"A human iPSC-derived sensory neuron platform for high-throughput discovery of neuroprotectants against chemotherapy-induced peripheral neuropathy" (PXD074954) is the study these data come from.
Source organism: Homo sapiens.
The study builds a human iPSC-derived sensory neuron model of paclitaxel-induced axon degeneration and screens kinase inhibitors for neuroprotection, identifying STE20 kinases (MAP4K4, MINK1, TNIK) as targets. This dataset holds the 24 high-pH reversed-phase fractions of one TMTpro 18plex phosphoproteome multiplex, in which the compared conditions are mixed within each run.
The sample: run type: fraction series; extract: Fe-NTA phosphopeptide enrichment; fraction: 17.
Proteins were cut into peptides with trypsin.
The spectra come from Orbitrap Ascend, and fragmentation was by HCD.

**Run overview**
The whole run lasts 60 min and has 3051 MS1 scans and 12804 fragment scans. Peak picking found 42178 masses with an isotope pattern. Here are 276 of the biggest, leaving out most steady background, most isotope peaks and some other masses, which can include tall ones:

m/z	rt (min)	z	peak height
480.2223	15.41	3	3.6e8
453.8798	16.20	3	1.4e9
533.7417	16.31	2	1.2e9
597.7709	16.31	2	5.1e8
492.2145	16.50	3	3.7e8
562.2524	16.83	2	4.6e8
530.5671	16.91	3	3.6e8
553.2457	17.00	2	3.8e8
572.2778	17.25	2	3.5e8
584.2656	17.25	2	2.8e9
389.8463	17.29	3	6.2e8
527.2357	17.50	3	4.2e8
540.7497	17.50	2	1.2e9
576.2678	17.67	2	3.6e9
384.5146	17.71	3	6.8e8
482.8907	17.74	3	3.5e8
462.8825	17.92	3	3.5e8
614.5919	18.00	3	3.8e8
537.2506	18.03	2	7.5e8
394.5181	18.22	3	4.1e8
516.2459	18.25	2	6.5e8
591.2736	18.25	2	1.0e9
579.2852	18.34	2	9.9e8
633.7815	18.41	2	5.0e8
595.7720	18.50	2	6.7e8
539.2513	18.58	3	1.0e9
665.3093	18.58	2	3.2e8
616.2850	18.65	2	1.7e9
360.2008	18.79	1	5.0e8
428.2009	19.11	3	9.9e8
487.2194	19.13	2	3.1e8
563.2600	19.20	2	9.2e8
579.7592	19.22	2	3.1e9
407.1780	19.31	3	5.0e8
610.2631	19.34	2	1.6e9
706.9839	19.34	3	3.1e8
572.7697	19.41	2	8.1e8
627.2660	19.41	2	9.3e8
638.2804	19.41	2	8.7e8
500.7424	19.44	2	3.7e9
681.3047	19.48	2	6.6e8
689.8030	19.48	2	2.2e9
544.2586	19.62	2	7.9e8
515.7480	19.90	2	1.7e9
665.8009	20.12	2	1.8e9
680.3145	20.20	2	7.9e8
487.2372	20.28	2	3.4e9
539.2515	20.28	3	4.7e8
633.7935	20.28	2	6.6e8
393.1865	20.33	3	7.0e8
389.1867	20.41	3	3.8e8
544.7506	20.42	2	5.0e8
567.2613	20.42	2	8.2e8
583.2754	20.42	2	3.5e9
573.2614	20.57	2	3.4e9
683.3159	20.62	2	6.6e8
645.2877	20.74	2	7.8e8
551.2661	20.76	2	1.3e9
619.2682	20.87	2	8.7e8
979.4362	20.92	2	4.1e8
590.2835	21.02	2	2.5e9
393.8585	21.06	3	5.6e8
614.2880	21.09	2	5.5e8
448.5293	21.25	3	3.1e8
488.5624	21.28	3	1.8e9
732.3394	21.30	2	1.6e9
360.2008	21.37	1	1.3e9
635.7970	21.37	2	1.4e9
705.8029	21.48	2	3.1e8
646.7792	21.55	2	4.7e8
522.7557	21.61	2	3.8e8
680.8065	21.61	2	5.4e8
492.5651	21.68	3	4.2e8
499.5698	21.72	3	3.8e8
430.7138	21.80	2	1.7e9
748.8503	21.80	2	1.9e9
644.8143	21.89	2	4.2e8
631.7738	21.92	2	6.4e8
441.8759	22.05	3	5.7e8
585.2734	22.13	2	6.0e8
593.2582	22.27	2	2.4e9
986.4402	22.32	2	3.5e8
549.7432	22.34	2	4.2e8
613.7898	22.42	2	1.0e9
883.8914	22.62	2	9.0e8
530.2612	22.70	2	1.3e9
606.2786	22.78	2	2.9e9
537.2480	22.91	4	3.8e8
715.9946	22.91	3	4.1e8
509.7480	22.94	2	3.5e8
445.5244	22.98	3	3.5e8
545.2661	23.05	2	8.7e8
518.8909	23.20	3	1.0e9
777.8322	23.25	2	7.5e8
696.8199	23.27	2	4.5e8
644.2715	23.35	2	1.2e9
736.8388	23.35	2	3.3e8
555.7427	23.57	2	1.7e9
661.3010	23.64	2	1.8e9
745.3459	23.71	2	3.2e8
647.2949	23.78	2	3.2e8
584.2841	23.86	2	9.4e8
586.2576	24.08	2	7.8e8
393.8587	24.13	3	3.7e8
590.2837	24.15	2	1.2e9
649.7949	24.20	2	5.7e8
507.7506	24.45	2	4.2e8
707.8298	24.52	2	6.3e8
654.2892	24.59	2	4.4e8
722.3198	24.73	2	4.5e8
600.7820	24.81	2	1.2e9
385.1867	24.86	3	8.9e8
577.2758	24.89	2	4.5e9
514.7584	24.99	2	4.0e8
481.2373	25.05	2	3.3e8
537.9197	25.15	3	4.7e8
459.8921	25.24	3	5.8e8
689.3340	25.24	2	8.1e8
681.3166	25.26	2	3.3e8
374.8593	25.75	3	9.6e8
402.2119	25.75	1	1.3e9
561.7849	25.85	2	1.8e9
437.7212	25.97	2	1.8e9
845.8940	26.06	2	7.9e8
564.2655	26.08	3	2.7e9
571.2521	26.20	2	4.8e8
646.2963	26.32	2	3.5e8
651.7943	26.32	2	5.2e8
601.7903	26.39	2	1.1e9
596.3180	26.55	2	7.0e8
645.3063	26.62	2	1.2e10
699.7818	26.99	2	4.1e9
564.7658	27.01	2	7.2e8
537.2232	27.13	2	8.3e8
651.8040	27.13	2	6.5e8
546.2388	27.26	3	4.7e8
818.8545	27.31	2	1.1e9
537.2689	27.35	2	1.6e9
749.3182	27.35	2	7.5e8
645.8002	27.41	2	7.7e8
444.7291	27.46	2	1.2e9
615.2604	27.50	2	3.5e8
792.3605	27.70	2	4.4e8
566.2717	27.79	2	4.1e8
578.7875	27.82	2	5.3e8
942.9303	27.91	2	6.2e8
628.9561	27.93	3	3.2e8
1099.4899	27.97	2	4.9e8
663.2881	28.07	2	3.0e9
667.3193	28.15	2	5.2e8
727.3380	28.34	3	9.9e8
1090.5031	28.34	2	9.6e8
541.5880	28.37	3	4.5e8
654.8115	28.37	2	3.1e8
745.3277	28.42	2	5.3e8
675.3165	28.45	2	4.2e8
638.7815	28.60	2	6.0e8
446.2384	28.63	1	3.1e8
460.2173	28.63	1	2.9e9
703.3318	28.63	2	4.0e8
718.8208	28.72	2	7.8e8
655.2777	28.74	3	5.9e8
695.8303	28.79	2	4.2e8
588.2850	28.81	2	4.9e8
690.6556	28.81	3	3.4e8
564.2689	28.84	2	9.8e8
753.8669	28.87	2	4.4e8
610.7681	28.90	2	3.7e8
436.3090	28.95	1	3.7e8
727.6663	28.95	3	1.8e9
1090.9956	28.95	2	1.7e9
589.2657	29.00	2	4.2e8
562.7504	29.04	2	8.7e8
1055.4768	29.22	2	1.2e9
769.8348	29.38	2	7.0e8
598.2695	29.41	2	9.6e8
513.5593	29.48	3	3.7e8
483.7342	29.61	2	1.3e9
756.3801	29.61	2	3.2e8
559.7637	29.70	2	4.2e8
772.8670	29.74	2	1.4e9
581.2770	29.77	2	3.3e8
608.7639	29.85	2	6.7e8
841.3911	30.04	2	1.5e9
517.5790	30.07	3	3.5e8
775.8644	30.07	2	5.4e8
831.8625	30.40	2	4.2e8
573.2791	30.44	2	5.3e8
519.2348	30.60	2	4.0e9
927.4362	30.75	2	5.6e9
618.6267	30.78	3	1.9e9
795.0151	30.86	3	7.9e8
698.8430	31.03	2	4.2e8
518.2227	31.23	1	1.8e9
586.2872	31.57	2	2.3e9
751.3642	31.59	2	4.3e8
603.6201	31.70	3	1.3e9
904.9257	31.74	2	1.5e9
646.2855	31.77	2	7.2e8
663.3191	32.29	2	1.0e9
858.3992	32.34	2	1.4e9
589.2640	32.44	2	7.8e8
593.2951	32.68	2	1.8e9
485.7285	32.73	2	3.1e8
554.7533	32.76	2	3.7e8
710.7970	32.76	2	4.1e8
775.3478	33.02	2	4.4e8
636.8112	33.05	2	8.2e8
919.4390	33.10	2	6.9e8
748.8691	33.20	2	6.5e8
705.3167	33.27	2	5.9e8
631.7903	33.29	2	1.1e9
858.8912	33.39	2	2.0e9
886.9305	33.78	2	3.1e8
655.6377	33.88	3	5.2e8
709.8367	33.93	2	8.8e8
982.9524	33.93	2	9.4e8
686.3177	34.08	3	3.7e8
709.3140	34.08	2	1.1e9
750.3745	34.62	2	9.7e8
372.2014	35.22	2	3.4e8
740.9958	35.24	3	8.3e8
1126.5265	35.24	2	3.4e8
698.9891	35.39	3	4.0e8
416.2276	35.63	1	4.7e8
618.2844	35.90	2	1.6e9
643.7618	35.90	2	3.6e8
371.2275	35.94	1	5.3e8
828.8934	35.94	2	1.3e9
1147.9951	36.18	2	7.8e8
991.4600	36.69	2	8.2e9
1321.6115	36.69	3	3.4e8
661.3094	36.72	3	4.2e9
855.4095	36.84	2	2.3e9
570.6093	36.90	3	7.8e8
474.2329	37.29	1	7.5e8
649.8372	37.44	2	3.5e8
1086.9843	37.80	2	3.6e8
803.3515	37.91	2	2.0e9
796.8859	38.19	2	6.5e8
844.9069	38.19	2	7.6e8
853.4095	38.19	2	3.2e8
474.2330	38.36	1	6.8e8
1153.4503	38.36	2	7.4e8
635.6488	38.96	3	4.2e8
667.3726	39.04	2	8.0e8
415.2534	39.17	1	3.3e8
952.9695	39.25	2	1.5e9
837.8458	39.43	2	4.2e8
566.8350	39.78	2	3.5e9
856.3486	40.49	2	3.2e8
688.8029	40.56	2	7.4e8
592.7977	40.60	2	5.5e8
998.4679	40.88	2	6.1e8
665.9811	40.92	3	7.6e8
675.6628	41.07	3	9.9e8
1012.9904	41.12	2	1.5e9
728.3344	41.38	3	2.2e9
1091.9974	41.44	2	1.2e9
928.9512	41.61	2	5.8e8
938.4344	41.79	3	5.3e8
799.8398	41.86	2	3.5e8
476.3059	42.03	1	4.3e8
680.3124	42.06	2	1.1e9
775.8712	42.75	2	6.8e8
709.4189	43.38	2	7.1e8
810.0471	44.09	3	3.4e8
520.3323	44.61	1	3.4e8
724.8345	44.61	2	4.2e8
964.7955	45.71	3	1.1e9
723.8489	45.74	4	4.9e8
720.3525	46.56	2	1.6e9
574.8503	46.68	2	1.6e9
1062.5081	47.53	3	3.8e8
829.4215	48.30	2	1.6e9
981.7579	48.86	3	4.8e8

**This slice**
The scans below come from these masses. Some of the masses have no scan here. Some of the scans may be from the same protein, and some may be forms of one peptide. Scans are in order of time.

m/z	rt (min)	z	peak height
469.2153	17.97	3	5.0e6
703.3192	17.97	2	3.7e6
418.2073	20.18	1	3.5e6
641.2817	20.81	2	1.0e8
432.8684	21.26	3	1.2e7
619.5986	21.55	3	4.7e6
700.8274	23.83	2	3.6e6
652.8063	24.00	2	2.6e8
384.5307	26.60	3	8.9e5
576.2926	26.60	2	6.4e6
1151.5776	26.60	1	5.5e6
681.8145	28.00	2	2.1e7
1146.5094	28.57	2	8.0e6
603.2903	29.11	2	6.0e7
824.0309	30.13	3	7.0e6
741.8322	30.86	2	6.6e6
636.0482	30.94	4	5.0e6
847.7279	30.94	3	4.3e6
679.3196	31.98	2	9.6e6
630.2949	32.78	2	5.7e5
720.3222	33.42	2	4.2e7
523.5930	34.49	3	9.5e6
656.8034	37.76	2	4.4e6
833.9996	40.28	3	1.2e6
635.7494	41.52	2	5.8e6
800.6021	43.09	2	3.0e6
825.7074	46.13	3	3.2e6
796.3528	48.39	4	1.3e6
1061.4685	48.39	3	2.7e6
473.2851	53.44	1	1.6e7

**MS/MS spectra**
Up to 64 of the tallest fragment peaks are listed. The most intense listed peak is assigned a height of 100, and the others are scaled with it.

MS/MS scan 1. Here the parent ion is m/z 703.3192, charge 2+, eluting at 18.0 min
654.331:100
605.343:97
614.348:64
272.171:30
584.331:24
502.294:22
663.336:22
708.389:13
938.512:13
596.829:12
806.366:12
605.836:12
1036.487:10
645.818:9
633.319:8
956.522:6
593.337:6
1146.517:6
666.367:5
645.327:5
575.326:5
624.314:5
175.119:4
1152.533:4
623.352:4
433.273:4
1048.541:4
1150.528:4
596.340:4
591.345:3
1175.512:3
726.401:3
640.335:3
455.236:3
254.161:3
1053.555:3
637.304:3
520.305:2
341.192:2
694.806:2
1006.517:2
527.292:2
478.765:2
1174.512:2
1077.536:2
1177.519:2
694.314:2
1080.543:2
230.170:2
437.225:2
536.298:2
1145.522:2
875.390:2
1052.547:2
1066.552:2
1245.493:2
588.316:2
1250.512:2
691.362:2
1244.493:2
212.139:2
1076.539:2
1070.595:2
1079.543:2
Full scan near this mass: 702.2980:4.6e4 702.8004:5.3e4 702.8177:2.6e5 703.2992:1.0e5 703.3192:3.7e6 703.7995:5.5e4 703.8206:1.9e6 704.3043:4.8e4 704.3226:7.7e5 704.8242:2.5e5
Peptide candidates:
- (+304.21)-QS(+79.97)PRNS(+79.97)PR (0.99)
Protein: SLAIN motif-containing protein 2 (SLAIN2, Q9P270)
Explained peaks: 175.119 -> y1, 254.161 -> y2-H2O, 272.171 -> y2, 341.192 -> y3-H3PO4, 433.273 -> b1, 455.236 -> y4-H3PO4, 502.294 -> b2-H3PO4, 654.331 -> prec-H3PO4++, 694.314 -> prec-H2O++, 694.806 -> prec-NH3++, 708.389 -> y6-H3PO4, 806.366 -> y6, 875.390 -> y7-H3PO4, 1036.487 -> b6-H3PO4

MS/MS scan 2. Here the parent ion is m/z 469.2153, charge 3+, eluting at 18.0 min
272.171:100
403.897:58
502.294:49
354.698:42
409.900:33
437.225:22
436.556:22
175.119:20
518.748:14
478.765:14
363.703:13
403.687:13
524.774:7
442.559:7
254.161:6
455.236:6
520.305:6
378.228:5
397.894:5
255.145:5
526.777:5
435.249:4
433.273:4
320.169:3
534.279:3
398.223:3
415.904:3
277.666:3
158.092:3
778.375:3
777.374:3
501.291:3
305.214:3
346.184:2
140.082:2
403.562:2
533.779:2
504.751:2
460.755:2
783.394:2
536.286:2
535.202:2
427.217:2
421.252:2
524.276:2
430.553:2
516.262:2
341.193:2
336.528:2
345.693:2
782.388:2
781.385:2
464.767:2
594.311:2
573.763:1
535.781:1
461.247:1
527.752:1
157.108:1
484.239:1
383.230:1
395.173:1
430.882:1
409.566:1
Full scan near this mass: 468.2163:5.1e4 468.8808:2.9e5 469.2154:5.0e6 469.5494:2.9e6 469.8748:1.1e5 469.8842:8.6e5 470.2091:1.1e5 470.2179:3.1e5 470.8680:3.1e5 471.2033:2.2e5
Same neutral mass as scan 1, in a different charge state and at about the same time. The peaks in common include scan 1's b1, y1 and y2.
Peptide candidates:
- (+304.21)-QS(+79.97)PRNS(+79.97)PR (0.99)
Protein: SLAIN motif-containing protein 2 (SLAIN2, Q9P270)
Explained peaks: 157.108 -> y1-H2O, 158.092 -> y1-NH3, 175.119 -> y1, 254.161 -> y2-H2O, 255.145 -> y2-NH3, 272.171 -> y2, 305.214 -> intact tag, 341.193 -> y3-H3PO4, 354.698 -> y6-H3PO4++, 378.228 -> b4-H3PO4++, 395.173 -> y6-NH3++, 403.687 -> y6++, 427.217 -> b4++, 433.273 -> b1, 435.249 -> b5-H3PO4++, 436.556 -> prec-H3PO4+++, 455.236 -> y4-H3PO4, 484.239 -> b5++, 502.294 -> b2-H3PO4, 518.748 -> b6-H3PO4++, 535.202 -> y4-H2O

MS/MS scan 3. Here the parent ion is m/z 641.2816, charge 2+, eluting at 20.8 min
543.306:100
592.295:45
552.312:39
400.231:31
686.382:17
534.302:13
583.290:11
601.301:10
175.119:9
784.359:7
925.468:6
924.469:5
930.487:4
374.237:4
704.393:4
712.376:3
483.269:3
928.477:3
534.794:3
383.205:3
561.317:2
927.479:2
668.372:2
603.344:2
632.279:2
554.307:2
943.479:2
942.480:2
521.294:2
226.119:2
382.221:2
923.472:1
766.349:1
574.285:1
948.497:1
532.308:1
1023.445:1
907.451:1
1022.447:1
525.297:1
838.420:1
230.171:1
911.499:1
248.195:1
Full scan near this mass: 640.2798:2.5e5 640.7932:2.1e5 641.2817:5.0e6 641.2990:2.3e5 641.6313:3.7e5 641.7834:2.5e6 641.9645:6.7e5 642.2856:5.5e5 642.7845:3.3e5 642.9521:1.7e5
Peptide candidates:
- (+304.21)-S(+79.97)GTAT(+79.97)PQR (0.98)
Protein: 5'-AMP-activated protein kinase catalytic subunit alpha-1 (PRKAA1, Q13131)
Explained peaks: 175.119 -> y1, 382.221 -> y3-H2O, 383.205 -> y3-NH3, 400.231 -> y3, 483.269 -> y4-H3PO4, 532.308 -> b3-H3PO4, 554.307 -> y5-H3PO4, 592.295 -> prec-H3PO4++, 603.344 -> b4-H3PO4, 632.279 -> prec-H2O++, 712.376 -> y7-H3PO4, 784.359 -> b5-H3PO4

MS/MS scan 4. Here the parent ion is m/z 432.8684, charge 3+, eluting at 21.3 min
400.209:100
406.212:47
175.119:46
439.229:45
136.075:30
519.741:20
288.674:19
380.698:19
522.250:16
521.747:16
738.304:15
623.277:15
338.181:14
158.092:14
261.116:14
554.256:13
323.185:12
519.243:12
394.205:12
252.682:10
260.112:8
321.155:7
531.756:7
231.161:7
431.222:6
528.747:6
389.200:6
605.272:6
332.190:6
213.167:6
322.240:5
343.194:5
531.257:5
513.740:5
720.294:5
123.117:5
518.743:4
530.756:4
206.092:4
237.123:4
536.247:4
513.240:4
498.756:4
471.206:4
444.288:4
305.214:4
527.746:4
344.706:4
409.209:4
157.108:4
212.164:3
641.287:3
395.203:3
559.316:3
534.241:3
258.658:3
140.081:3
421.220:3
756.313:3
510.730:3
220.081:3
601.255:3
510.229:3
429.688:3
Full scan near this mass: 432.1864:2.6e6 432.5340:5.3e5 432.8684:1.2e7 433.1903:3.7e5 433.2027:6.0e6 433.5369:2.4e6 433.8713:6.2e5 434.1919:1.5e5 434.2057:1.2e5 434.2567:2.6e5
Peptide candidates:
- (+304.21)-RDS(+79.97)DTYR (0.99)
Protein: Dual specificity protein kinase CLK3 (CLK3, P49761)
Explained peaks: 136.075 -> Y immonium, 157.108 -> y1-H2O, 158.092 -> y1-NH3, 175.119 -> y1, 231.161 -> b1++, 288.674 -> b2++, 305.214 -> intact tag, 321.155 -> y2-NH3, 323.185 -> b3-H3PO4++, 338.181 -> y2, 380.698 -> b4-H3PO4++, 400.209 -> prec-H3PO4+++, 421.220 -> y3-H2O, 429.688 -> b4++, 431.222 -> b5-H3PO4++, 439.229 -> y3, 471.206 -> b5-H2O++, 536.247 -> y4-H2O, 554.256 -> y4, 559.316 -> b2-NH3, 623.277 -> y5-H3PO4, 738.304 -> y6-H3PO4

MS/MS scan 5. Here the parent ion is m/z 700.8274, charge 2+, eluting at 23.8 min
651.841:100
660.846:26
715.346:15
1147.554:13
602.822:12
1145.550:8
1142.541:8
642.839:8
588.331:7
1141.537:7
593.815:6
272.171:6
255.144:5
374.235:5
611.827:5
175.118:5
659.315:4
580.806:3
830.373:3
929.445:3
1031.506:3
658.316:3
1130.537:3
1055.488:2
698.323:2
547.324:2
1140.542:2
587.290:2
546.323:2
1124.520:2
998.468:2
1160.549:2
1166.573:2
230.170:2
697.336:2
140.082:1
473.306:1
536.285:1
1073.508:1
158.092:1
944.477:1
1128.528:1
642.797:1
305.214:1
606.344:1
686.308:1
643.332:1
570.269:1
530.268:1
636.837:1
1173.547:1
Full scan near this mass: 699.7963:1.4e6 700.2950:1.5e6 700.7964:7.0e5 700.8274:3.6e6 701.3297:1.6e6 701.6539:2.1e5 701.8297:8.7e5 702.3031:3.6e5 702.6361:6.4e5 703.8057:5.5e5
Peptide candidates:
- (+304.21)-S(+79.97)VDQGGGGSPR (0.99)
Protein: Ubiquitin carboxyl-terminal hydrolase 24 (USP24, Q9UPU5)
Explained peaks: 158.092 -> y1-NH3, 175.118 -> y1, 255.144 -> y2-NH3, 272.171 -> y2, 305.214 -> intact tag, 473.306 -> b2-H3PO4, 530.268 -> y6, 570.269 -> y7-NH3, 587.290 -> y7, 588.331 -> b3-H3PO4, 651.841 -> prec-H3PO4++, 658.316 -> a3, 686.308 -> b3, 697.336 -> y8-H2O, 698.323 -> y8-NH3, 715.346 -> y8, 830.373 -> y9, 929.445 -> y10, 944.477 -> b8-H3PO4, 1031.506 -> b9-H3PO4

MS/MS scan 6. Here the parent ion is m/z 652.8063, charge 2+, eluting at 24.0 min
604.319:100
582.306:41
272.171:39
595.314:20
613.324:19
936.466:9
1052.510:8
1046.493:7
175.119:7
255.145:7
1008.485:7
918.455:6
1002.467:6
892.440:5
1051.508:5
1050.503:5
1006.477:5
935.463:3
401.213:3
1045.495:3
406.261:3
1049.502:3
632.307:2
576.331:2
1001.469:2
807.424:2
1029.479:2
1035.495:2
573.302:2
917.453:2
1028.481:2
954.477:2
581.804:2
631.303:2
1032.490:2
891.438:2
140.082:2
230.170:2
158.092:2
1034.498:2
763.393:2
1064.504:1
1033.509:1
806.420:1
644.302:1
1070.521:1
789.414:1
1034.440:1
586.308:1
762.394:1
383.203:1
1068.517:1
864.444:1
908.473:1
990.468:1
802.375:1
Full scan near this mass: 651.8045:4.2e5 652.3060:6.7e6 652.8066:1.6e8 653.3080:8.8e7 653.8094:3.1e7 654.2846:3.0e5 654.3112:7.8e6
Peptide candidates:
- (+304.21)-TTS(+79.97)TEEPR (0.65)
- (+304.21)-TT(+79.97)STEEPR (0.35)
Protein: Intermembrane lipid transfer protein VPS13D (VPS13D, Q5THJ4)
Explained peaks, assuming the first: 158.092 -> y1-NH3, 175.119 -> y1, 255.145 -> y2-NH3, 272.171 -> y2, 383.203 -> y3-H2O, 401.213 -> y3, 406.261 -> b1, 576.331 -> b3-H3PO4, 631.303 -> y5, 806.420 -> b5-H3PO4, 935.463 -> b6-H3PO4

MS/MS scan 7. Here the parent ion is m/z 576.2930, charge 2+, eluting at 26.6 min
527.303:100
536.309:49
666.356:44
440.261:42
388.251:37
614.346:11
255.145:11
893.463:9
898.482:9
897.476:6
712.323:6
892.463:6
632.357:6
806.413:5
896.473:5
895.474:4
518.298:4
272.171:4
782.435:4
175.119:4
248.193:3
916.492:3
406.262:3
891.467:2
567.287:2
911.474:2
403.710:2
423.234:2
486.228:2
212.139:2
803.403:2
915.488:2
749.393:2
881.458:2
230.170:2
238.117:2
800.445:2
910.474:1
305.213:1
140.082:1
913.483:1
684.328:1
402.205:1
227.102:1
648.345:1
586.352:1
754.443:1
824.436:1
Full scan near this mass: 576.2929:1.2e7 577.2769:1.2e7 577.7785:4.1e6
Peptide candidates:
- (+304.21)-T(+79.97)PEPAPR (0.98)
Protein: Tensin-1 (TNS1, Q9HBL0) (or a close relative)
Explained peaks: 175.119 -> y1, 227.102 -> int. PE, 255.145 -> y2-NH3, 272.171 -> y2, 305.213 -> intact tag, 423.234 -> y4-NH3, 440.261 -> y4, 486.228 -> b1, 527.303 -> prec-H3PO4++, 567.287 -> prec-H2O++, 614.346 -> b3-H3PO4, 648.345 -> y6-H2O, 666.356 -> y6, 684.328 -> a3, 712.323 -> b3, 782.435 -> b5-H3PO4

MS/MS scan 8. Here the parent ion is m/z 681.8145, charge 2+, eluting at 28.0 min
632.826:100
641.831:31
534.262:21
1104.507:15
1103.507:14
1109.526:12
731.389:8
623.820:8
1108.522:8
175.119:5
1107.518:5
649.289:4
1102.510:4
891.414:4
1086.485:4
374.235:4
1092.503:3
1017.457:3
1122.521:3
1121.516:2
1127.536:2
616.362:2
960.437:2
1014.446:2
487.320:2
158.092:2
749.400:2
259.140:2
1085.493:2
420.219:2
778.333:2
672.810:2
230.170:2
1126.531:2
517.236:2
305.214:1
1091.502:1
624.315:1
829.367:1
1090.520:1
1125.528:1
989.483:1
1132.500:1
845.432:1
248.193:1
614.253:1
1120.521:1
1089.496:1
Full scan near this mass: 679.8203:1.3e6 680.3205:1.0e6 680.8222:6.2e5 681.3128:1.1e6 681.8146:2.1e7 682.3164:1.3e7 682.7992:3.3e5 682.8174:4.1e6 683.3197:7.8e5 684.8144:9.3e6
Peptide candidates:
- (+304.21)-S(+79.97)LEDNGSTR (0.99)
Protein: Tensin-1 (TNS1, Q9HBL0)
Explained peaks: 158.092 -> y1-NH3, 175.119 -> y1, 259.140 -> y2-NH3, 305.214 -> intact tag, 420.219 -> y4, 487.320 -> b2-H3PO4, 517.236 -> y5-NH3, 534.262 -> y5, 616.362 -> b3-H3PO4, 632.826 -> prec-H3PO4++, 649.289 -> y6, 672.810 -> prec-H2O++, 731.389 -> b4-H3PO4, 778.333 -> y7, 829.367 -> b4, 845.432 -> b5-H3PO4, 891.414 -> y8, 989.483 -> b7-H3PO4

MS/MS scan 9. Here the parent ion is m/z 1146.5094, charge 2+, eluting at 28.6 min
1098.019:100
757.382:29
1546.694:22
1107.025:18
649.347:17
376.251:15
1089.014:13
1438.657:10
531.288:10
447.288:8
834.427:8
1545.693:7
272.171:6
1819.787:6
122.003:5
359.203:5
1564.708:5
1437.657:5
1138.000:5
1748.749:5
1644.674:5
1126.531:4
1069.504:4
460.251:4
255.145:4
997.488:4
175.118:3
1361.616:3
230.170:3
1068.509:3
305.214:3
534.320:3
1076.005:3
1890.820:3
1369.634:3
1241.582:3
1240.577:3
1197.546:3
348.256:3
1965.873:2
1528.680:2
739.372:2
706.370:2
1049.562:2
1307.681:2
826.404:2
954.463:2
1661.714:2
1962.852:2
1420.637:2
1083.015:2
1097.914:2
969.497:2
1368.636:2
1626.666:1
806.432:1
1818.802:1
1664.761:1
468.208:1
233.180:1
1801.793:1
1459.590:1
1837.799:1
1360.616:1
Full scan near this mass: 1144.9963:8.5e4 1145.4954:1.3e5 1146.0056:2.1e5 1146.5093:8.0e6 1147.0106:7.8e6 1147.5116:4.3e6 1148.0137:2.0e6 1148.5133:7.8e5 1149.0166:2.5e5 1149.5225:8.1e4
Peptide candidates:
- (+304.21)-AASDGQYENQS(+79.97)PEATSPR (0.99)
Protein: Tensin-1 (TNS1, Q9HBL0)
Explained peaks: 175.118 -> y1, 255.145 -> y2-NH3, 272.171 -> y2, 305.214 -> intact tag, 348.256 -> a1, 359.203 -> y3, 376.251 -> b1, 447.288 -> b2, 460.251 -> y4, 531.288 -> y5, 534.320 -> b3, 649.347 -> b4, 706.370 -> b5, 739.372 -> y7-H2O, 757.382 -> y7, 806.432 -> a6, 826.404 -> y8-H3PO4, 834.427 -> b6, 954.463 -> y9-H3PO4, 969.497 -> a7, 997.488 -> b7, 1068.509 -> y10-H3PO4, 1126.531 -> b8, 1138.000 -> prec-NH3++, 1197.546 -> y11-H3PO4, 1240.577 -> b9, 1241.582 -> b9 isotope, 1360.616 -> y12-H3PO4, 1368.636 -> b10, 1437.657 -> b11-H3PO4, 1545.693 -> y14-H3PO4, 1818.802 -> y17-H3PO4

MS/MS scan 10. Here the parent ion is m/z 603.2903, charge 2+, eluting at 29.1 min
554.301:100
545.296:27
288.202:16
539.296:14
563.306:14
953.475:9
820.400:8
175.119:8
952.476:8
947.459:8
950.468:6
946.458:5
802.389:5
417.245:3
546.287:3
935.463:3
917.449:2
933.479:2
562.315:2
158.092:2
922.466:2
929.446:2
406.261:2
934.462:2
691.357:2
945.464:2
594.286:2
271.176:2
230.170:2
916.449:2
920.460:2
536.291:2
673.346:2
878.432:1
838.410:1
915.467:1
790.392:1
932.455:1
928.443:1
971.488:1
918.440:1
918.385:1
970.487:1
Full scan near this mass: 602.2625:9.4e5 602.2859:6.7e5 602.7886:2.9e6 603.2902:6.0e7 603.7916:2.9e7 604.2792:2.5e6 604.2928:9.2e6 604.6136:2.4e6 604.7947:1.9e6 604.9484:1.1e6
Peptide candidates:
- (+304.21)-TSS(+79.97)EELR (0.50)
- (+304.21)-TS(+79.97)SEELR (0.45)
Protein: SLAIN motif-containing protein 2 (SLAIN2, Q9P270)
Explained peaks, assuming the first: 158.092 -> y1-NH3, 175.119 -> y1, 271.176 -> y2-NH3, 288.202 -> y2, 406.261 -> b1, 417.245 -> y3, 546.287 -> y4, 554.301 -> prec-H3PO4++, 562.315 -> b3-H3PO4, 594.286 -> prec-H2O++, 691.357 -> b4-H3PO4, 820.400 -> b5-H3PO4, 933.479 -> b6-H3PO4

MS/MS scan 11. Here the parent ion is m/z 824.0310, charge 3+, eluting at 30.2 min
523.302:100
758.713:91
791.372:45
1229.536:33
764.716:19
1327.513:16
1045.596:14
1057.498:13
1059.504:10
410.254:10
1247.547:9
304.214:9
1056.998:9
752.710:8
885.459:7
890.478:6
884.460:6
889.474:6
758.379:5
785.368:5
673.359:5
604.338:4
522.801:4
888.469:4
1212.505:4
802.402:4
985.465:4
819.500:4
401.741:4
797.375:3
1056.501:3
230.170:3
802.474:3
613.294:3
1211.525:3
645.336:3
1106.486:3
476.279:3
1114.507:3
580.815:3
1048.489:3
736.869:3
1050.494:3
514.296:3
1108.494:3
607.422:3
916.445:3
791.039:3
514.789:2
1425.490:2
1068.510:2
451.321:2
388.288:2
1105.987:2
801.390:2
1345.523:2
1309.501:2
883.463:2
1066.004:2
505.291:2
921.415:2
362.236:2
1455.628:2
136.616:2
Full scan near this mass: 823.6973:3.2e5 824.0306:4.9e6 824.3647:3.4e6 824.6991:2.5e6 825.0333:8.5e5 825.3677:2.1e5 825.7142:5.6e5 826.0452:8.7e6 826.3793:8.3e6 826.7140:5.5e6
Peptide candidates:
- (+304.21)-GNQS(+79.97)ENS(+79.97)EDPEPDRK(+304.21) (0.99)
Protein: Neuronal PAS domain-containing protein 3 (NPAS3, Q8IXF0)
Explained peaks: 304.214 -> y2++, 362.236 -> b1, 401.741 -> y4-NH3++, 410.254 -> y4++, 451.321 -> y1, 476.279 -> b2, 514.296 -> y6-H2O++, 514.789 -> y6-NH3++, 523.302 -> y6++, 580.815 -> y7++, 604.338 -> b3, 607.422 -> y2, 645.336 -> y8++, 673.359 -> b4-H3PO4, 736.869 -> y10-H3PO4++, 791.372 -> prec-H3PO4+++, 801.390 -> y11-H3PO4++, 802.402 -> b5-H3PO4, 802.474 -> y4-NH3, 819.500 -> y4, 916.445 -> b6-H3PO4, 1045.596 -> y6, 1327.513 -> b9-H3PO4, 1425.490 -> b9

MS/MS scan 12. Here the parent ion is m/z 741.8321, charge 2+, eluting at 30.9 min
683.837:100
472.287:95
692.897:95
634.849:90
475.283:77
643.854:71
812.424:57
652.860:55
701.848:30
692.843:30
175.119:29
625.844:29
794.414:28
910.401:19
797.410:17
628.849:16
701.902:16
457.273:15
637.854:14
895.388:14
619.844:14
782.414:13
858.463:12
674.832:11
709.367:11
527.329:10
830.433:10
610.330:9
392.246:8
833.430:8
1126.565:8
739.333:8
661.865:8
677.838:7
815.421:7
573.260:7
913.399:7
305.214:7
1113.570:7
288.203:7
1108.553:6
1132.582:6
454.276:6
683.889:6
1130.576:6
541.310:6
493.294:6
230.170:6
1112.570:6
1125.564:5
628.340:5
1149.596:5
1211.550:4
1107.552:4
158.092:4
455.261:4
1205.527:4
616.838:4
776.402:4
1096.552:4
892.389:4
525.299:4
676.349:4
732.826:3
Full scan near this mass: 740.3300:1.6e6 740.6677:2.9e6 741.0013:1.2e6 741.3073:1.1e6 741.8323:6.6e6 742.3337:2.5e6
Peptide candidates:
- (+304.21)-ST(+79.97)PSSS(+79.97)PSLR (0.95)
Protein: Protein Aster-A (GRAMD1A, Q96CP6)
Explained peaks: 158.092 -> y1-NH3, 175.119 -> y1, 288.203 -> y2, 305.214 -> intact tag, 392.246 -> b1, 454.276 -> y4-H2O, 455.261 -> y4-NH3, 472.287 -> y4, 475.283 -> b2-H3PO4, 541.310 -> y5-H3PO4, 573.260 -> b2, 628.340 -> y6-H3PO4, 692.843 -> prec-H3PO4++, 732.826 -> prec-H2O++, 739.333 -> b4-H2O, 812.424 -> y8-H3PO4, 892.389 -> y8-H2O, 910.401 -> y8, 913.399 -> b6-H3PO4

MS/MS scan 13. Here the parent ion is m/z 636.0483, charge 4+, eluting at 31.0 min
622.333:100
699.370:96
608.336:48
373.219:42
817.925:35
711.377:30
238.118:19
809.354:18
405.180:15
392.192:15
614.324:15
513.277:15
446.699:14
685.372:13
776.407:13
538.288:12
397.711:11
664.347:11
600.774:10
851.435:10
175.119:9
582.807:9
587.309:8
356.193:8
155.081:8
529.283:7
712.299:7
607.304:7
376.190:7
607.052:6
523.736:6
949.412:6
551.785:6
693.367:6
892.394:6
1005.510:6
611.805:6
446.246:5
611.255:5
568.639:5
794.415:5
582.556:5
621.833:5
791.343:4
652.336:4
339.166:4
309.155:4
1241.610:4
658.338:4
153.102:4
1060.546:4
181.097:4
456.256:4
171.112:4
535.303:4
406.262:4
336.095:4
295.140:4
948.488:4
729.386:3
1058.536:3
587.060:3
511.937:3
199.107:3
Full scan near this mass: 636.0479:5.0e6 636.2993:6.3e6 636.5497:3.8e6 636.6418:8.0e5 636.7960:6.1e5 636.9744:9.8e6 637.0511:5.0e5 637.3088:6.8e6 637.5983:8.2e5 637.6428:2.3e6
Peptide candidates:
- (+304.21)-TEEARPSPAPGPGT(+79.97)PTGT(+79.97)PTR (0.99)
Protein: TBC1 domain family member 10B (TBC1D10B, Q4KMP7)
Explained peaks: 155.081 -> int. PG, 171.112 -> int. PT-CO, 175.119 -> y1, 181.097 -> int. PT-H2O, 199.107 -> int. PT, 309.155 -> int. PGPG, 336.095 -> int. PGT(+79.97), 356.193 -> y3-NH3, 373.219 -> y3, 405.180 -> y7++, 406.262 -> b1, 446.246 -> b5++, 446.699 -> y8-H3PO4++, 456.256 -> y4-H3PO4, 513.277 -> y5-H3PO4, 523.736 -> y10-H3PO4++, 529.283 -> b7-H2O++, 535.303 -> b2, 538.288 -> b7++, 600.774 -> y12-H3PO4++, 611.255 -> y5, 614.324 -> y6-H3PO4, 622.333 -> b9++, 664.347 -> b3, 699.370 -> b11++, 711.377 -> y7-H3PO4, 712.299 -> y6, 776.407 -> b13++, 791.343 -> y7-H2O, 809.354 -> y7, 817.925 -> b14-H3PO4++, 892.394 -> y8-H3PO4, 949.412 -> y9-H3PO4, 1058.536 -> b7-NH3

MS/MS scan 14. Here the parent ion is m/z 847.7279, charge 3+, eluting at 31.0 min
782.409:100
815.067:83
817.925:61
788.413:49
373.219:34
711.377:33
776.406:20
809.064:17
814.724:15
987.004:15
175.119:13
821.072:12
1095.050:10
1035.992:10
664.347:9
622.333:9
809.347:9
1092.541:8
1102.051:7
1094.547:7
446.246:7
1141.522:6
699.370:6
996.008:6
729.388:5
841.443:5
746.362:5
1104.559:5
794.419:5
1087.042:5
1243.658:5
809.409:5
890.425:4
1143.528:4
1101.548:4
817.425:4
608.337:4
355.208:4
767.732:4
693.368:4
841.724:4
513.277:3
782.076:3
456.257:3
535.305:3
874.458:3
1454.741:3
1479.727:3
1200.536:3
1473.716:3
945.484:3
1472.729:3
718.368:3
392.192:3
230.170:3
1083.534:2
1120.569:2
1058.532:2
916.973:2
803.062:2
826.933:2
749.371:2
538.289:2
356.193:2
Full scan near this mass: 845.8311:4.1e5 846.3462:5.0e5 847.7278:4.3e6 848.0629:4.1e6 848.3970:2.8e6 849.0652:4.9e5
The same neutral mass as scan 13, in a different charge state and at about the same time. Shared peaks include that scan's b5++, b7++, b9++, b11++, b13++, y1, y3 and y7.
Peptide candidates:
- (+304.21)-TEEARPSPAPGPGT(+79.97)PTGT(+79.97)PTR (0.98)
Protein: TBC1 domain family member 10B (TBC1D10B, Q4KMP7)
Explained peaks: 175.119 -> y1, 355.208 -> y3-H2O, 356.193 -> y3-NH3, 373.219 -> y3, 446.246 -> b5++, 456.257 -> y4-H3PO4, 513.277 -> y5-H3PO4, 535.305 -> b2, 538.289 -> b7++, 622.333 -> b9++, 664.347 -> b3, 699.370 -> b11++, 711.377 -> y7-H3PO4, 776.406 -> b13++, 809.347 -> y7, 815.067 -> prec-H3PO4+++, 817.925 -> b14-H3PO4++, 841.724 -> prec-H2O+++, 874.458 -> b5-NH3, 890.425 -> y18-H3PO4++, 916.973 -> b16-H3PO4++, 945.484 -> b17-H3PO4++, 1035.992 -> b18-H3PO4++, 1058.532 -> b7-NH3, 1200.536 -> y12-H3PO4, 1243.658 -> b9

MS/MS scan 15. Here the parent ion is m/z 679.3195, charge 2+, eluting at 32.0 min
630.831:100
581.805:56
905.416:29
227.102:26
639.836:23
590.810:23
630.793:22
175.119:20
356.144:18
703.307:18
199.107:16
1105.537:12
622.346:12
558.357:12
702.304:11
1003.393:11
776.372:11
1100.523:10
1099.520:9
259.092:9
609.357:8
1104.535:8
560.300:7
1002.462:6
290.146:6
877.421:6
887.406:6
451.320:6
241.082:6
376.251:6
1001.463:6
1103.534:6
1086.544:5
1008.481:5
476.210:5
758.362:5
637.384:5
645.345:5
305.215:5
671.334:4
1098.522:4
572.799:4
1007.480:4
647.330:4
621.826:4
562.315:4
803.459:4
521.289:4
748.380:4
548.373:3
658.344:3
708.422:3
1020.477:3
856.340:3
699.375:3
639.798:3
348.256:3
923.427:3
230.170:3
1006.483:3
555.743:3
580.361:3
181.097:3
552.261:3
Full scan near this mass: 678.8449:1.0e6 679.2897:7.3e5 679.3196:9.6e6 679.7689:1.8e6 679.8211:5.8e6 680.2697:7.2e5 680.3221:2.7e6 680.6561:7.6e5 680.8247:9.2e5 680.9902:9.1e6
Peptide candidates:
- (+304.21)-AIS(+79.97)PEGEDR (0.90)
Protein: Rho GTPase-activating protein 32 (ARHGAP32, A7KAX9)
Explained peaks: 175.119 -> y1, 290.146 -> y2, 305.215 -> intact tag, 348.256 -> a1, 376.251 -> b1, 476.210 -> y4, 558.357 -> b3-H3PO4, 702.304 -> y6

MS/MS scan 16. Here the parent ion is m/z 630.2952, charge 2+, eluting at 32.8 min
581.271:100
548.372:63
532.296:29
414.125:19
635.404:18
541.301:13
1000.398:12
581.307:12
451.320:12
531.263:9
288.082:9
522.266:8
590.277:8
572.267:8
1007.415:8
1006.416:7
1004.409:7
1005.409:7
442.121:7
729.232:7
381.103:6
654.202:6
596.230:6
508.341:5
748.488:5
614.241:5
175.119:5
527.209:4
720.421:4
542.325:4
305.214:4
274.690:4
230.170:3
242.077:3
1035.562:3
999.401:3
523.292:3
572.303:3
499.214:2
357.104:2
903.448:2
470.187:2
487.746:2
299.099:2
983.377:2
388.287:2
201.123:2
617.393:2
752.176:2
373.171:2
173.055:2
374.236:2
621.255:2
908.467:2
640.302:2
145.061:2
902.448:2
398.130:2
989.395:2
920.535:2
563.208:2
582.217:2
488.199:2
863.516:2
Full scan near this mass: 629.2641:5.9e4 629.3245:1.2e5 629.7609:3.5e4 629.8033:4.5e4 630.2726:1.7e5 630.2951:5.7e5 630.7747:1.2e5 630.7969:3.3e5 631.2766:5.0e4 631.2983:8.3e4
Peptide candidates: none found

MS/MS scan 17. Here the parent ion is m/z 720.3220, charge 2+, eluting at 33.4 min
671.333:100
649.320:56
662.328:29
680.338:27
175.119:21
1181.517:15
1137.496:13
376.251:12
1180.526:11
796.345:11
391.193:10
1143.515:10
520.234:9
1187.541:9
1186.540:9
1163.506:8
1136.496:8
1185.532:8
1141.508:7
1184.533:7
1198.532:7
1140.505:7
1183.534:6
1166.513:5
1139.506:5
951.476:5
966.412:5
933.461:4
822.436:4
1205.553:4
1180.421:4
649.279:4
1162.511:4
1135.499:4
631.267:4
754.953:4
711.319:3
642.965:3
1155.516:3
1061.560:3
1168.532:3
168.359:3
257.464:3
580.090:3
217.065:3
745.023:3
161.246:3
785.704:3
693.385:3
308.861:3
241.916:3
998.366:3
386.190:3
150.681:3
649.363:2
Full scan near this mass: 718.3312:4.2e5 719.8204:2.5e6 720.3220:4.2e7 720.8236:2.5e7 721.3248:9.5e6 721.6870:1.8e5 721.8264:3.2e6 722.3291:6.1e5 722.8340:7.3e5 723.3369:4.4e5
Peptide candidates:
- (+304.21)-ATS(+79.97)FEESER (0.75)
- (+304.21)-AT(+79.97)SFEESER (0.25)
Protein: Rho GTPase-activating protein 29 (ARHGAP29, Q52LW3)
Explained peaks, assuming the first: 175.119 -> y1, 376.251 -> b1, 391.193 -> y3, 520.234 -> y4, 631.267 -> y5-H2O, 649.279 -> y5, 671.333 -> prec-H3PO4++, 693.385 -> b4-H3PO4, 711.319 -> prec-H2O++, 796.345 -> y6, 822.436 -> b5-H3PO4, 951.476 -> b6-H3PO4, 966.412 -> y8-H3PO4

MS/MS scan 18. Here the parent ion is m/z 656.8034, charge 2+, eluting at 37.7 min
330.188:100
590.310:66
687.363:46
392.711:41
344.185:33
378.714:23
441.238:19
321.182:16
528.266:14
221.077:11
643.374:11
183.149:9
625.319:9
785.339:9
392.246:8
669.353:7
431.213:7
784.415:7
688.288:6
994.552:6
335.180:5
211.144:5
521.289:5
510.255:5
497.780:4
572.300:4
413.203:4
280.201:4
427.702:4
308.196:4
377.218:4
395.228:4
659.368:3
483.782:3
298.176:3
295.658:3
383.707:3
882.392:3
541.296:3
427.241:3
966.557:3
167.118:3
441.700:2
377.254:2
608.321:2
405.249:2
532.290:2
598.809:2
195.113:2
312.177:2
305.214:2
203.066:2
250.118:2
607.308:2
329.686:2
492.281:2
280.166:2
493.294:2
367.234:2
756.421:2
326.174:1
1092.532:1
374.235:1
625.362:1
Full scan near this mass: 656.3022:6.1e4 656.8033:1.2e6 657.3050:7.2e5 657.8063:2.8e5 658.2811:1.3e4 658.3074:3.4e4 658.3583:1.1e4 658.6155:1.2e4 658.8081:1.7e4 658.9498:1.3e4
Peptide candidates:
- (+304.21)-SES(+79.97)PPPLSD (0.99)
Protein: Bromodomain-containing protein 3 (BRD3, Q15059)
Explained peaks: 203.066 -> y2-H2O, 221.077 -> y2, 280.166 -> int. PLS-H2O, 298.176 -> int. PLS, 305.214 -> intact tag, 308.196 -> int. PPL, 392.246 -> b1, 395.228 -> int. PPLS, 405.249 -> int. PPPL, 413.203 -> y4-H2O, 431.213 -> y4, 492.281 -> int. PPPLS, 493.294 -> a2, 510.255 -> y5-H2O, 521.289 -> b2, 528.266 -> y5, 590.310 -> b3-H3PO4, 607.308 -> y6-H2O, 625.319 -> y6, 687.363 -> b4-H3PO4, 688.288 -> b3, 784.415 -> b5-H3PO4, 785.339 -> b4, 882.392 -> b5, 994.552 -> b7-H3PO4, 1092.532 -> b7

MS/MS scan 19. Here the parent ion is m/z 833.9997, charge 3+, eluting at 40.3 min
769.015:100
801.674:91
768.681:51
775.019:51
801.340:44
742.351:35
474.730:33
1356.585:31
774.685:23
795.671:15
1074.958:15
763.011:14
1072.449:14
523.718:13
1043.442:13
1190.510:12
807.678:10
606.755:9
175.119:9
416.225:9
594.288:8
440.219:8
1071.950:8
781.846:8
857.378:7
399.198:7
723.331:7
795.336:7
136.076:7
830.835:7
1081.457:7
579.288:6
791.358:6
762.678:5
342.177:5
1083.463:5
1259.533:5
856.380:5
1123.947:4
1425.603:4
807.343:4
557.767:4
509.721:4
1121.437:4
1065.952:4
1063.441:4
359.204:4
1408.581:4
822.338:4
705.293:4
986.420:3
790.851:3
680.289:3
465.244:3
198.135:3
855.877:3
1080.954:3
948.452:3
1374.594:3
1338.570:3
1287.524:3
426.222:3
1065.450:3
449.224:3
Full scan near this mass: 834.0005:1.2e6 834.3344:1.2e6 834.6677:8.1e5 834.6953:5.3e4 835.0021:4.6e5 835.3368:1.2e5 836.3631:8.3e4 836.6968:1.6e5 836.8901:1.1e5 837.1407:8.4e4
Peptide candidates:
- (+304.21)-C(+57.02)EERS(+79.97)PS(+79.97)FGEDYYGPSR (0.99)
Protein: Dual specificity protein kinase CLK3 (CLK3, P49761)
Explained peaks: 136.076 -> Y immonium, 175.119 -> y1, 342.177 -> y3-NH3, 359.204 -> y3, 399.198 -> y4-NH3, 416.225 -> y4, 440.219 -> b4++, 465.244 -> b1, 474.730 -> b5-H3PO4++, 523.718 -> b5++, 579.288 -> y5, 594.288 -> b2, 606.755 -> b7-H3PO4++, 680.289 -> b8-H3PO4++, 723.331 -> b3, 742.351 -> y6, 801.340 -> prec-H3PO4+++, 801.674 -> prec-H3PO4+++ isotope, 830.835 -> b11-H3PO4++, 857.378 -> y7, 948.452 -> b5-H3PO4, 986.420 -> y8, 1043.442 -> y9, 1190.510 -> y10, 1259.533 -> y11-H3PO4, 1356.585 -> y12-H3PO4

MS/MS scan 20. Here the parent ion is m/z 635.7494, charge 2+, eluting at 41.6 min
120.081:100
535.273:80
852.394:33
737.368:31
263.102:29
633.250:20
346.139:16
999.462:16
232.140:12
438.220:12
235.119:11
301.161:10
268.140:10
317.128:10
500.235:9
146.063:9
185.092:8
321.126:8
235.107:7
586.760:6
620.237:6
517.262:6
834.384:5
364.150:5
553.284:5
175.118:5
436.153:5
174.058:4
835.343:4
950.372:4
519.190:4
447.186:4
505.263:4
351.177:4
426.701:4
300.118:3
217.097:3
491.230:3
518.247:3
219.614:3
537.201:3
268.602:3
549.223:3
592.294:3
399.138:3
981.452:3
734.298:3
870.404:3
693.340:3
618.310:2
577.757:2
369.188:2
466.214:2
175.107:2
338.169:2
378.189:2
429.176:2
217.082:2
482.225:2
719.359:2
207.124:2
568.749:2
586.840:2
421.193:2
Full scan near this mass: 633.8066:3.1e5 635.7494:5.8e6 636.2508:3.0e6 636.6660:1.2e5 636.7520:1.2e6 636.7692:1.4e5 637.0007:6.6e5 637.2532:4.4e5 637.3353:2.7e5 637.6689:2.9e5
Peptide candidates:
- (+42.01)-MFDTTPHS(+79.97)GR (0.99)
Protein: Protein Aster-A (GRAMD1A, Q96CP6)
Explained peaks: 120.081 -> F immonium, 146.063 -> a1, 174.058 -> b1, 175.118 -> y1, 207.124 -> int. PH-CO, 217.082 -> int. DT, 232.140 -> y2, 235.107 -> int. FD-CO, 235.119 -> int. PH, 263.102 -> int. FD, 268.140 -> y5-H3PO4++, 301.161 -> y3-H3PO4, 317.128 -> y5++, 321.126 -> b2, 346.139 -> int. FDT-H2O, 364.150 -> int. FDT, 369.188 -> y7-H3PO4++, 399.138 -> y3, 426.701 -> y8-H3PO4++, 436.153 -> b3, 438.220 -> y4-H3PO4, 500.235 -> y9-H3PO4++, 519.190 -> b4-H2O, 535.273 -> y5-H3PO4, 537.201 -> b4, 549.223 -> y9++, 586.760 -> prec-H3PO4++, 620.237 -> b5-H2O, 633.250 -> y5, 734.298 -> y6, 737.368 -> y7-H3PO4, 835.343 -> y7, 852.394 -> y8-H3PO4, 950.372 -> y8, 999.462 -> y9-H3PO4

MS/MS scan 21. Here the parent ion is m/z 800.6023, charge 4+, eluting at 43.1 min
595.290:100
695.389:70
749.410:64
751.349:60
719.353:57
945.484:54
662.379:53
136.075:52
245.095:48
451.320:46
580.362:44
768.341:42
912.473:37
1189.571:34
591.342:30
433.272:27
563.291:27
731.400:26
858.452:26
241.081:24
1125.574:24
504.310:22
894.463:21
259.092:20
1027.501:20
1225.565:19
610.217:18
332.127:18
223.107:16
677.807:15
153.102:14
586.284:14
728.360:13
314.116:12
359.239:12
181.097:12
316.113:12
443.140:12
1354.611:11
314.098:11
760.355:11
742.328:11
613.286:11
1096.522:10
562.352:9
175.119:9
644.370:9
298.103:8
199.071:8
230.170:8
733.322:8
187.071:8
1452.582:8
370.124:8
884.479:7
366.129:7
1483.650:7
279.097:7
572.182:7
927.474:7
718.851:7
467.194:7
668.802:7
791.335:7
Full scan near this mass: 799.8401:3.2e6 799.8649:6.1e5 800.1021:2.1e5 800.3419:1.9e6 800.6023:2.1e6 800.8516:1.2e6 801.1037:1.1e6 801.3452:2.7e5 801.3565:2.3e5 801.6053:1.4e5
Peptide candidates:
- (+304.21)-QASASYDS(+79.97)EEEEEGLPM(+15.99)SYDEK(+304.21) isolated at M+1 (0.99)
Protein: Bromodomain-containing protein 3 (BRD3, Q15059)
Explained peaks: 136.075 -> Y immonium, 187.071 -> int. EG, 241.081 -> int. EE-H2O, 245.095 -> int. PM(+15.99), 259.092 -> int. EE, 279.097 -> int. YD, 298.103 -> int. EEG-H2O, 314.116 -> int. PM(+15.99)S-H2O, 316.113 -> int. EEG, 332.127 -> int. PM(+15.99)S, 366.129 -> int. SYD, 433.272 -> b1, 451.320 -> y1, 504.310 -> b2, 562.352 -> y2-H2O, 563.291 -> y7-CH4SO++, 580.362 -> y2, 586.284 -> y7-H2O++, 591.342 -> b3, 595.290 -> y7++, 610.217 -> int. PM(+15.99)SYD, 644.370 -> b4-H2O, 662.379 -> b4, 695.389 -> y3, 731.400 -> b5-H2O, 749.410 -> b5, 858.452 -> y4, 884.479 -> a6, 894.463 -> b6-H2O, 912.473 -> b6, 927.474 -> y5-H2O, 945.484 -> y5, 1027.501 -> b7, 1096.522 -> b8-H3PO4, 1125.574 -> y7-CH4SO, 1189.571 -> y7, 1225.565 -> b9-H3PO4, 1354.611 -> b10-H3PO4, 1452.582 -> b10, 1483.650 -> b11-H3PO4

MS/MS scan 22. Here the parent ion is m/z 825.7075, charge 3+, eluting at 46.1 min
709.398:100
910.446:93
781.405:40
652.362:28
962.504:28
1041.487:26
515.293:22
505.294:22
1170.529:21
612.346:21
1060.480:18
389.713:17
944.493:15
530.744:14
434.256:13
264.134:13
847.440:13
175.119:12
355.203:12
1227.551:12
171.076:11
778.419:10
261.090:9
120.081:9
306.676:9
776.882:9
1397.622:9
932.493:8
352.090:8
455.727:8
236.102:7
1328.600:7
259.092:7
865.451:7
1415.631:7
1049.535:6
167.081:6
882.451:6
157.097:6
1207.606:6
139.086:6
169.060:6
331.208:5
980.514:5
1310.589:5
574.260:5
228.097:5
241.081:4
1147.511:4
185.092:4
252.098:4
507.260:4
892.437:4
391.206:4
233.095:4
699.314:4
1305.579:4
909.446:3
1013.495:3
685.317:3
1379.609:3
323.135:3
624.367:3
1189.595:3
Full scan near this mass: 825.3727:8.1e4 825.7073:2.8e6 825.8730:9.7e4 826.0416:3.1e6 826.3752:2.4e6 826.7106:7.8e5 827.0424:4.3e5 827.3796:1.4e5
Peptide candidates:
- (+304.21)-EAFEEMEGTSPSS(+79.97)PPPSGVR (0.98)
Protein: Tensin-1 (TNS1, Q9HBL0)
Explained peaks: 120.081 -> F immonium, 157.097 -> int. GV, 167.081 -> int. SP-H2O, 175.119 -> y1, 185.092 -> int. SP, 233.095 -> int. EM-CO, 241.081 -> int. EE-H2O, 259.092 -> int. EE, 261.090 -> int. EM, 306.676 -> y6++, 331.208 -> y3, 352.090 -> int. PSS(+79.97), 355.203 -> y7++, 389.713 -> y8-H3PO4++, 434.256 -> b1, 505.294 -> b2, 515.293 -> y5, 530.744 -> y10++, 574.260 -> y11++, 612.346 -> y6, 624.367 -> a3, 652.362 -> b3, 709.398 -> y7, 778.419 -> y8-H3PO4, 781.405 -> b4, 865.451 -> y9-H3PO4, 882.451 -> a5, 892.437 -> b5-H2O, 910.446 -> b5, 962.504 -> y10-H3PO4, 1013.495 -> a6, 1041.487 -> b6, 1049.535 -> y11-H3PO4, 1060.480 -> y10, 1147.511 -> y11, 1170.529 -> b7, 1207.606 -> y13-H3PO4, 1227.551 -> b8, 1305.579 -> y13, 1310.589 -> b9-H2O, 1328.600 -> b9, 1397.622 -> b10-H2O, 1415.631 -> b10

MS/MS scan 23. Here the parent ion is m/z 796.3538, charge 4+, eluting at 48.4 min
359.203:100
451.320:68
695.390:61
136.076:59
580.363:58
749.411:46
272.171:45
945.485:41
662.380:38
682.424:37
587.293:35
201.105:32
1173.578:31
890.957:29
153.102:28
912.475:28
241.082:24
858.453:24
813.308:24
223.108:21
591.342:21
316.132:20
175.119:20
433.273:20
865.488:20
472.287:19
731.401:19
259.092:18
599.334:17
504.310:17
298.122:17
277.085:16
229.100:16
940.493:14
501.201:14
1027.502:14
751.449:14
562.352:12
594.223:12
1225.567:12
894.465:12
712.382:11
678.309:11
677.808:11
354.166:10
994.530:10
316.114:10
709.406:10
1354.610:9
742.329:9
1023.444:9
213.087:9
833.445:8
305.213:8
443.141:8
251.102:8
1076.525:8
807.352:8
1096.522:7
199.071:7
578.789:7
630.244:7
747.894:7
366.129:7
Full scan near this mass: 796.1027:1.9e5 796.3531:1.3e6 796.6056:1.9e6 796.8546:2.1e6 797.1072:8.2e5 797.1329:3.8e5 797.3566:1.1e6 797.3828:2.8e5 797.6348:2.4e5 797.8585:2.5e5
Peptide candidates:
- (+304.21)-QASASYDS(+79.97)EEEEEGLPMSYDEK(+304.21) (0.99)
Protein: Bromodomain-containing protein 3 (BRD3, Q15059)
Explained peaks: 136.076 -> Y immonium, 201.105 -> int. PM-CO, 223.108 -> int. SY-CO, 229.100 -> int. PM, 241.082 -> int. EE-H2O, 251.102 -> int. SY, 259.092 -> int. EE, 298.122 -> int. PMS-H2O, 305.213 -> intact tag, 316.114 -> int. EEG, 316.132 -> int. PMS, 366.129 -> int. SYD, 433.273 -> b1, 451.320 -> y1, 504.310 -> b2, 562.352 -> y2-H2O, 580.363 -> y2, 587.293 -> y7++, 591.342 -> b3, 594.223 -> int. PMSYD, 662.380 -> b4, 695.390 -> y3, 731.401 -> b5-H2O, 749.411 -> b5, 858.453 -> y4, 894.465 -> b6-H2O, 912.475 -> b6, 945.485 -> y5, 1027.502 -> b7, 1076.525 -> y6, 1096.522 -> b8-H3PO4, 1173.578 -> y7, 1225.567 -> b9-H3PO4, 1354.610 -> b10-H3PO4

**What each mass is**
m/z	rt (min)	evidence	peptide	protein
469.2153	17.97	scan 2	(+304.21)-QS(+79.97)PRNS(+79.97)PR	SLAIN2
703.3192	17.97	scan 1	(+304.21)-QS(+79.97)PRNS(+79.97)PR	SLAIN2
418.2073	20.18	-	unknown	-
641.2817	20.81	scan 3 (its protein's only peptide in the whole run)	(+304.21)-S(+79.97)GTAT(+79.97)PQR	PRKAA1 (rests on one peptide)
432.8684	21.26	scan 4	(+304.21)-RDS(+79.97)DTYR	CLK3
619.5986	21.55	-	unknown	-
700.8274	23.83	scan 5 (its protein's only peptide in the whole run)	(+304.21)-S(+79.97)VDQGGGGSPR	USP24 (rests on one peptide)
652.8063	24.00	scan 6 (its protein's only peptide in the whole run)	(+304.21)-TTS(+79.97)TEEPR (site uncertain)	VPS13D (rests on one peptide)
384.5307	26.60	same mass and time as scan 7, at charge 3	(+304.21)-T(+79.97)PEPAPR	TNS1 (or a close relative)
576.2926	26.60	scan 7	(+304.21)-T(+79.97)PEPAPR	TNS1 (or a close relative)
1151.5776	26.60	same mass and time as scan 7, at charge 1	(+304.21)-T(+79.97)PEPAPR	TNS1 (or a close relative)
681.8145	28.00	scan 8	(+304.21)-S(+79.97)LEDNGSTR	TNS1
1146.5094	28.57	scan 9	(+304.21)-AASDGQYENQS(+79.97)PEATSPR	TNS1
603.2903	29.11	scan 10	(+304.21)-TSS(+79.97)EELR (site uncertain)	SLAIN2
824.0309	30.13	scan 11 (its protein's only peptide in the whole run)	(+304.21)-GNQS(+79.97)ENS(+79.97)EDPEPDRK(+304.21)	NPAS3 (rests on one peptide)
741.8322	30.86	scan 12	(+304.21)-ST(+79.97)PSSS(+79.97)PSLR	GRAMD1A
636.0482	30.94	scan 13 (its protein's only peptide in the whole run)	(+304.21)-TEEARPSPAPGPGT(+79.97)PTGT(+79.97)PTR	TBC1D10B (rests on one peptide)
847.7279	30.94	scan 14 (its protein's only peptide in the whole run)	(+304.21)-TEEARPSPAPGPGT(+79.97)PTGT(+79.97)PTR	TBC1D10B (rests on one peptide)
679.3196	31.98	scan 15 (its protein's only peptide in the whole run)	(+304.21)-AIS(+79.97)PEGEDR	ARHGAP32 (rests on one peptide)
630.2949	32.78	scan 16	unknown	-
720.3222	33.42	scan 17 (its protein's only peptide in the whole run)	(+304.21)-ATS(+79.97)FEESER (site uncertain)	ARHGAP29 (rests on one peptide)
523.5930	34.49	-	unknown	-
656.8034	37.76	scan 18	(+304.21)-SES(+79.97)PPPLSD	BRD3
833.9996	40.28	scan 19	(+304.21)-C(+57.02)EERS(+79.97)PS(+79.97)FGEDYYGPSR	CLK3
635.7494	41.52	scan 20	(+42.01)-MFDTTPHS(+79.97)GR	GRAMD1A
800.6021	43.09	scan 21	(+304.21)-QASASYDS(+79.97)EEEEEGLPM(+15.99)SYDEK(+304.21) isolated at M+1	BRD3
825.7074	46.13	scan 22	(+304.21)-EAFEEMEGTSPSS(+79.97)PPPSGVR	TNS1
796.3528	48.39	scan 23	(+304.21)-QASASYDS(+79.97)EEEEEGLPMSYDEK(+304.21)	BRD3
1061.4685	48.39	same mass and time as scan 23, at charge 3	(+304.21)-QASASYDS(+79.97)EEEEEGLPMSYDEK(+304.21)	BRD3
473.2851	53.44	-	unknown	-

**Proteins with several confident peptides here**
- Scans 1, 2 and 10: 2 peptides of SLAIN motif-containing protein 2 (SLAIN2, Q9P270). These scans cover residues 86-92 and 356-363 of its 581 residues.
- Scans 4 and 19: 2 peptides of Dual specificity protein kinase CLK3 (CLK3, P49761). These scans cover residues 65-88 of its 490 residues.
- Scans 7, 8, 9 and 22: 4 peptides of Tensin-1 (TNS1, Q9HBL0). These scans cover residues 103-111, 900-906, 1022-1039 and 1076-1095 of its 1839 residues. 1 of the peptides could also come from a close relative.
- Scans 12 and 20: 2 peptides of Protein Aster-A (GRAMD1A, Q96CP6). These scans cover residues 1-20 of its 724 residues.
- Scans 18, 21 and 23: 2 peptides of Bromodomain-containing protein 3 (BRD3, Q15059). These scans cover residues 261-269 and 556-577 of its 726 residues.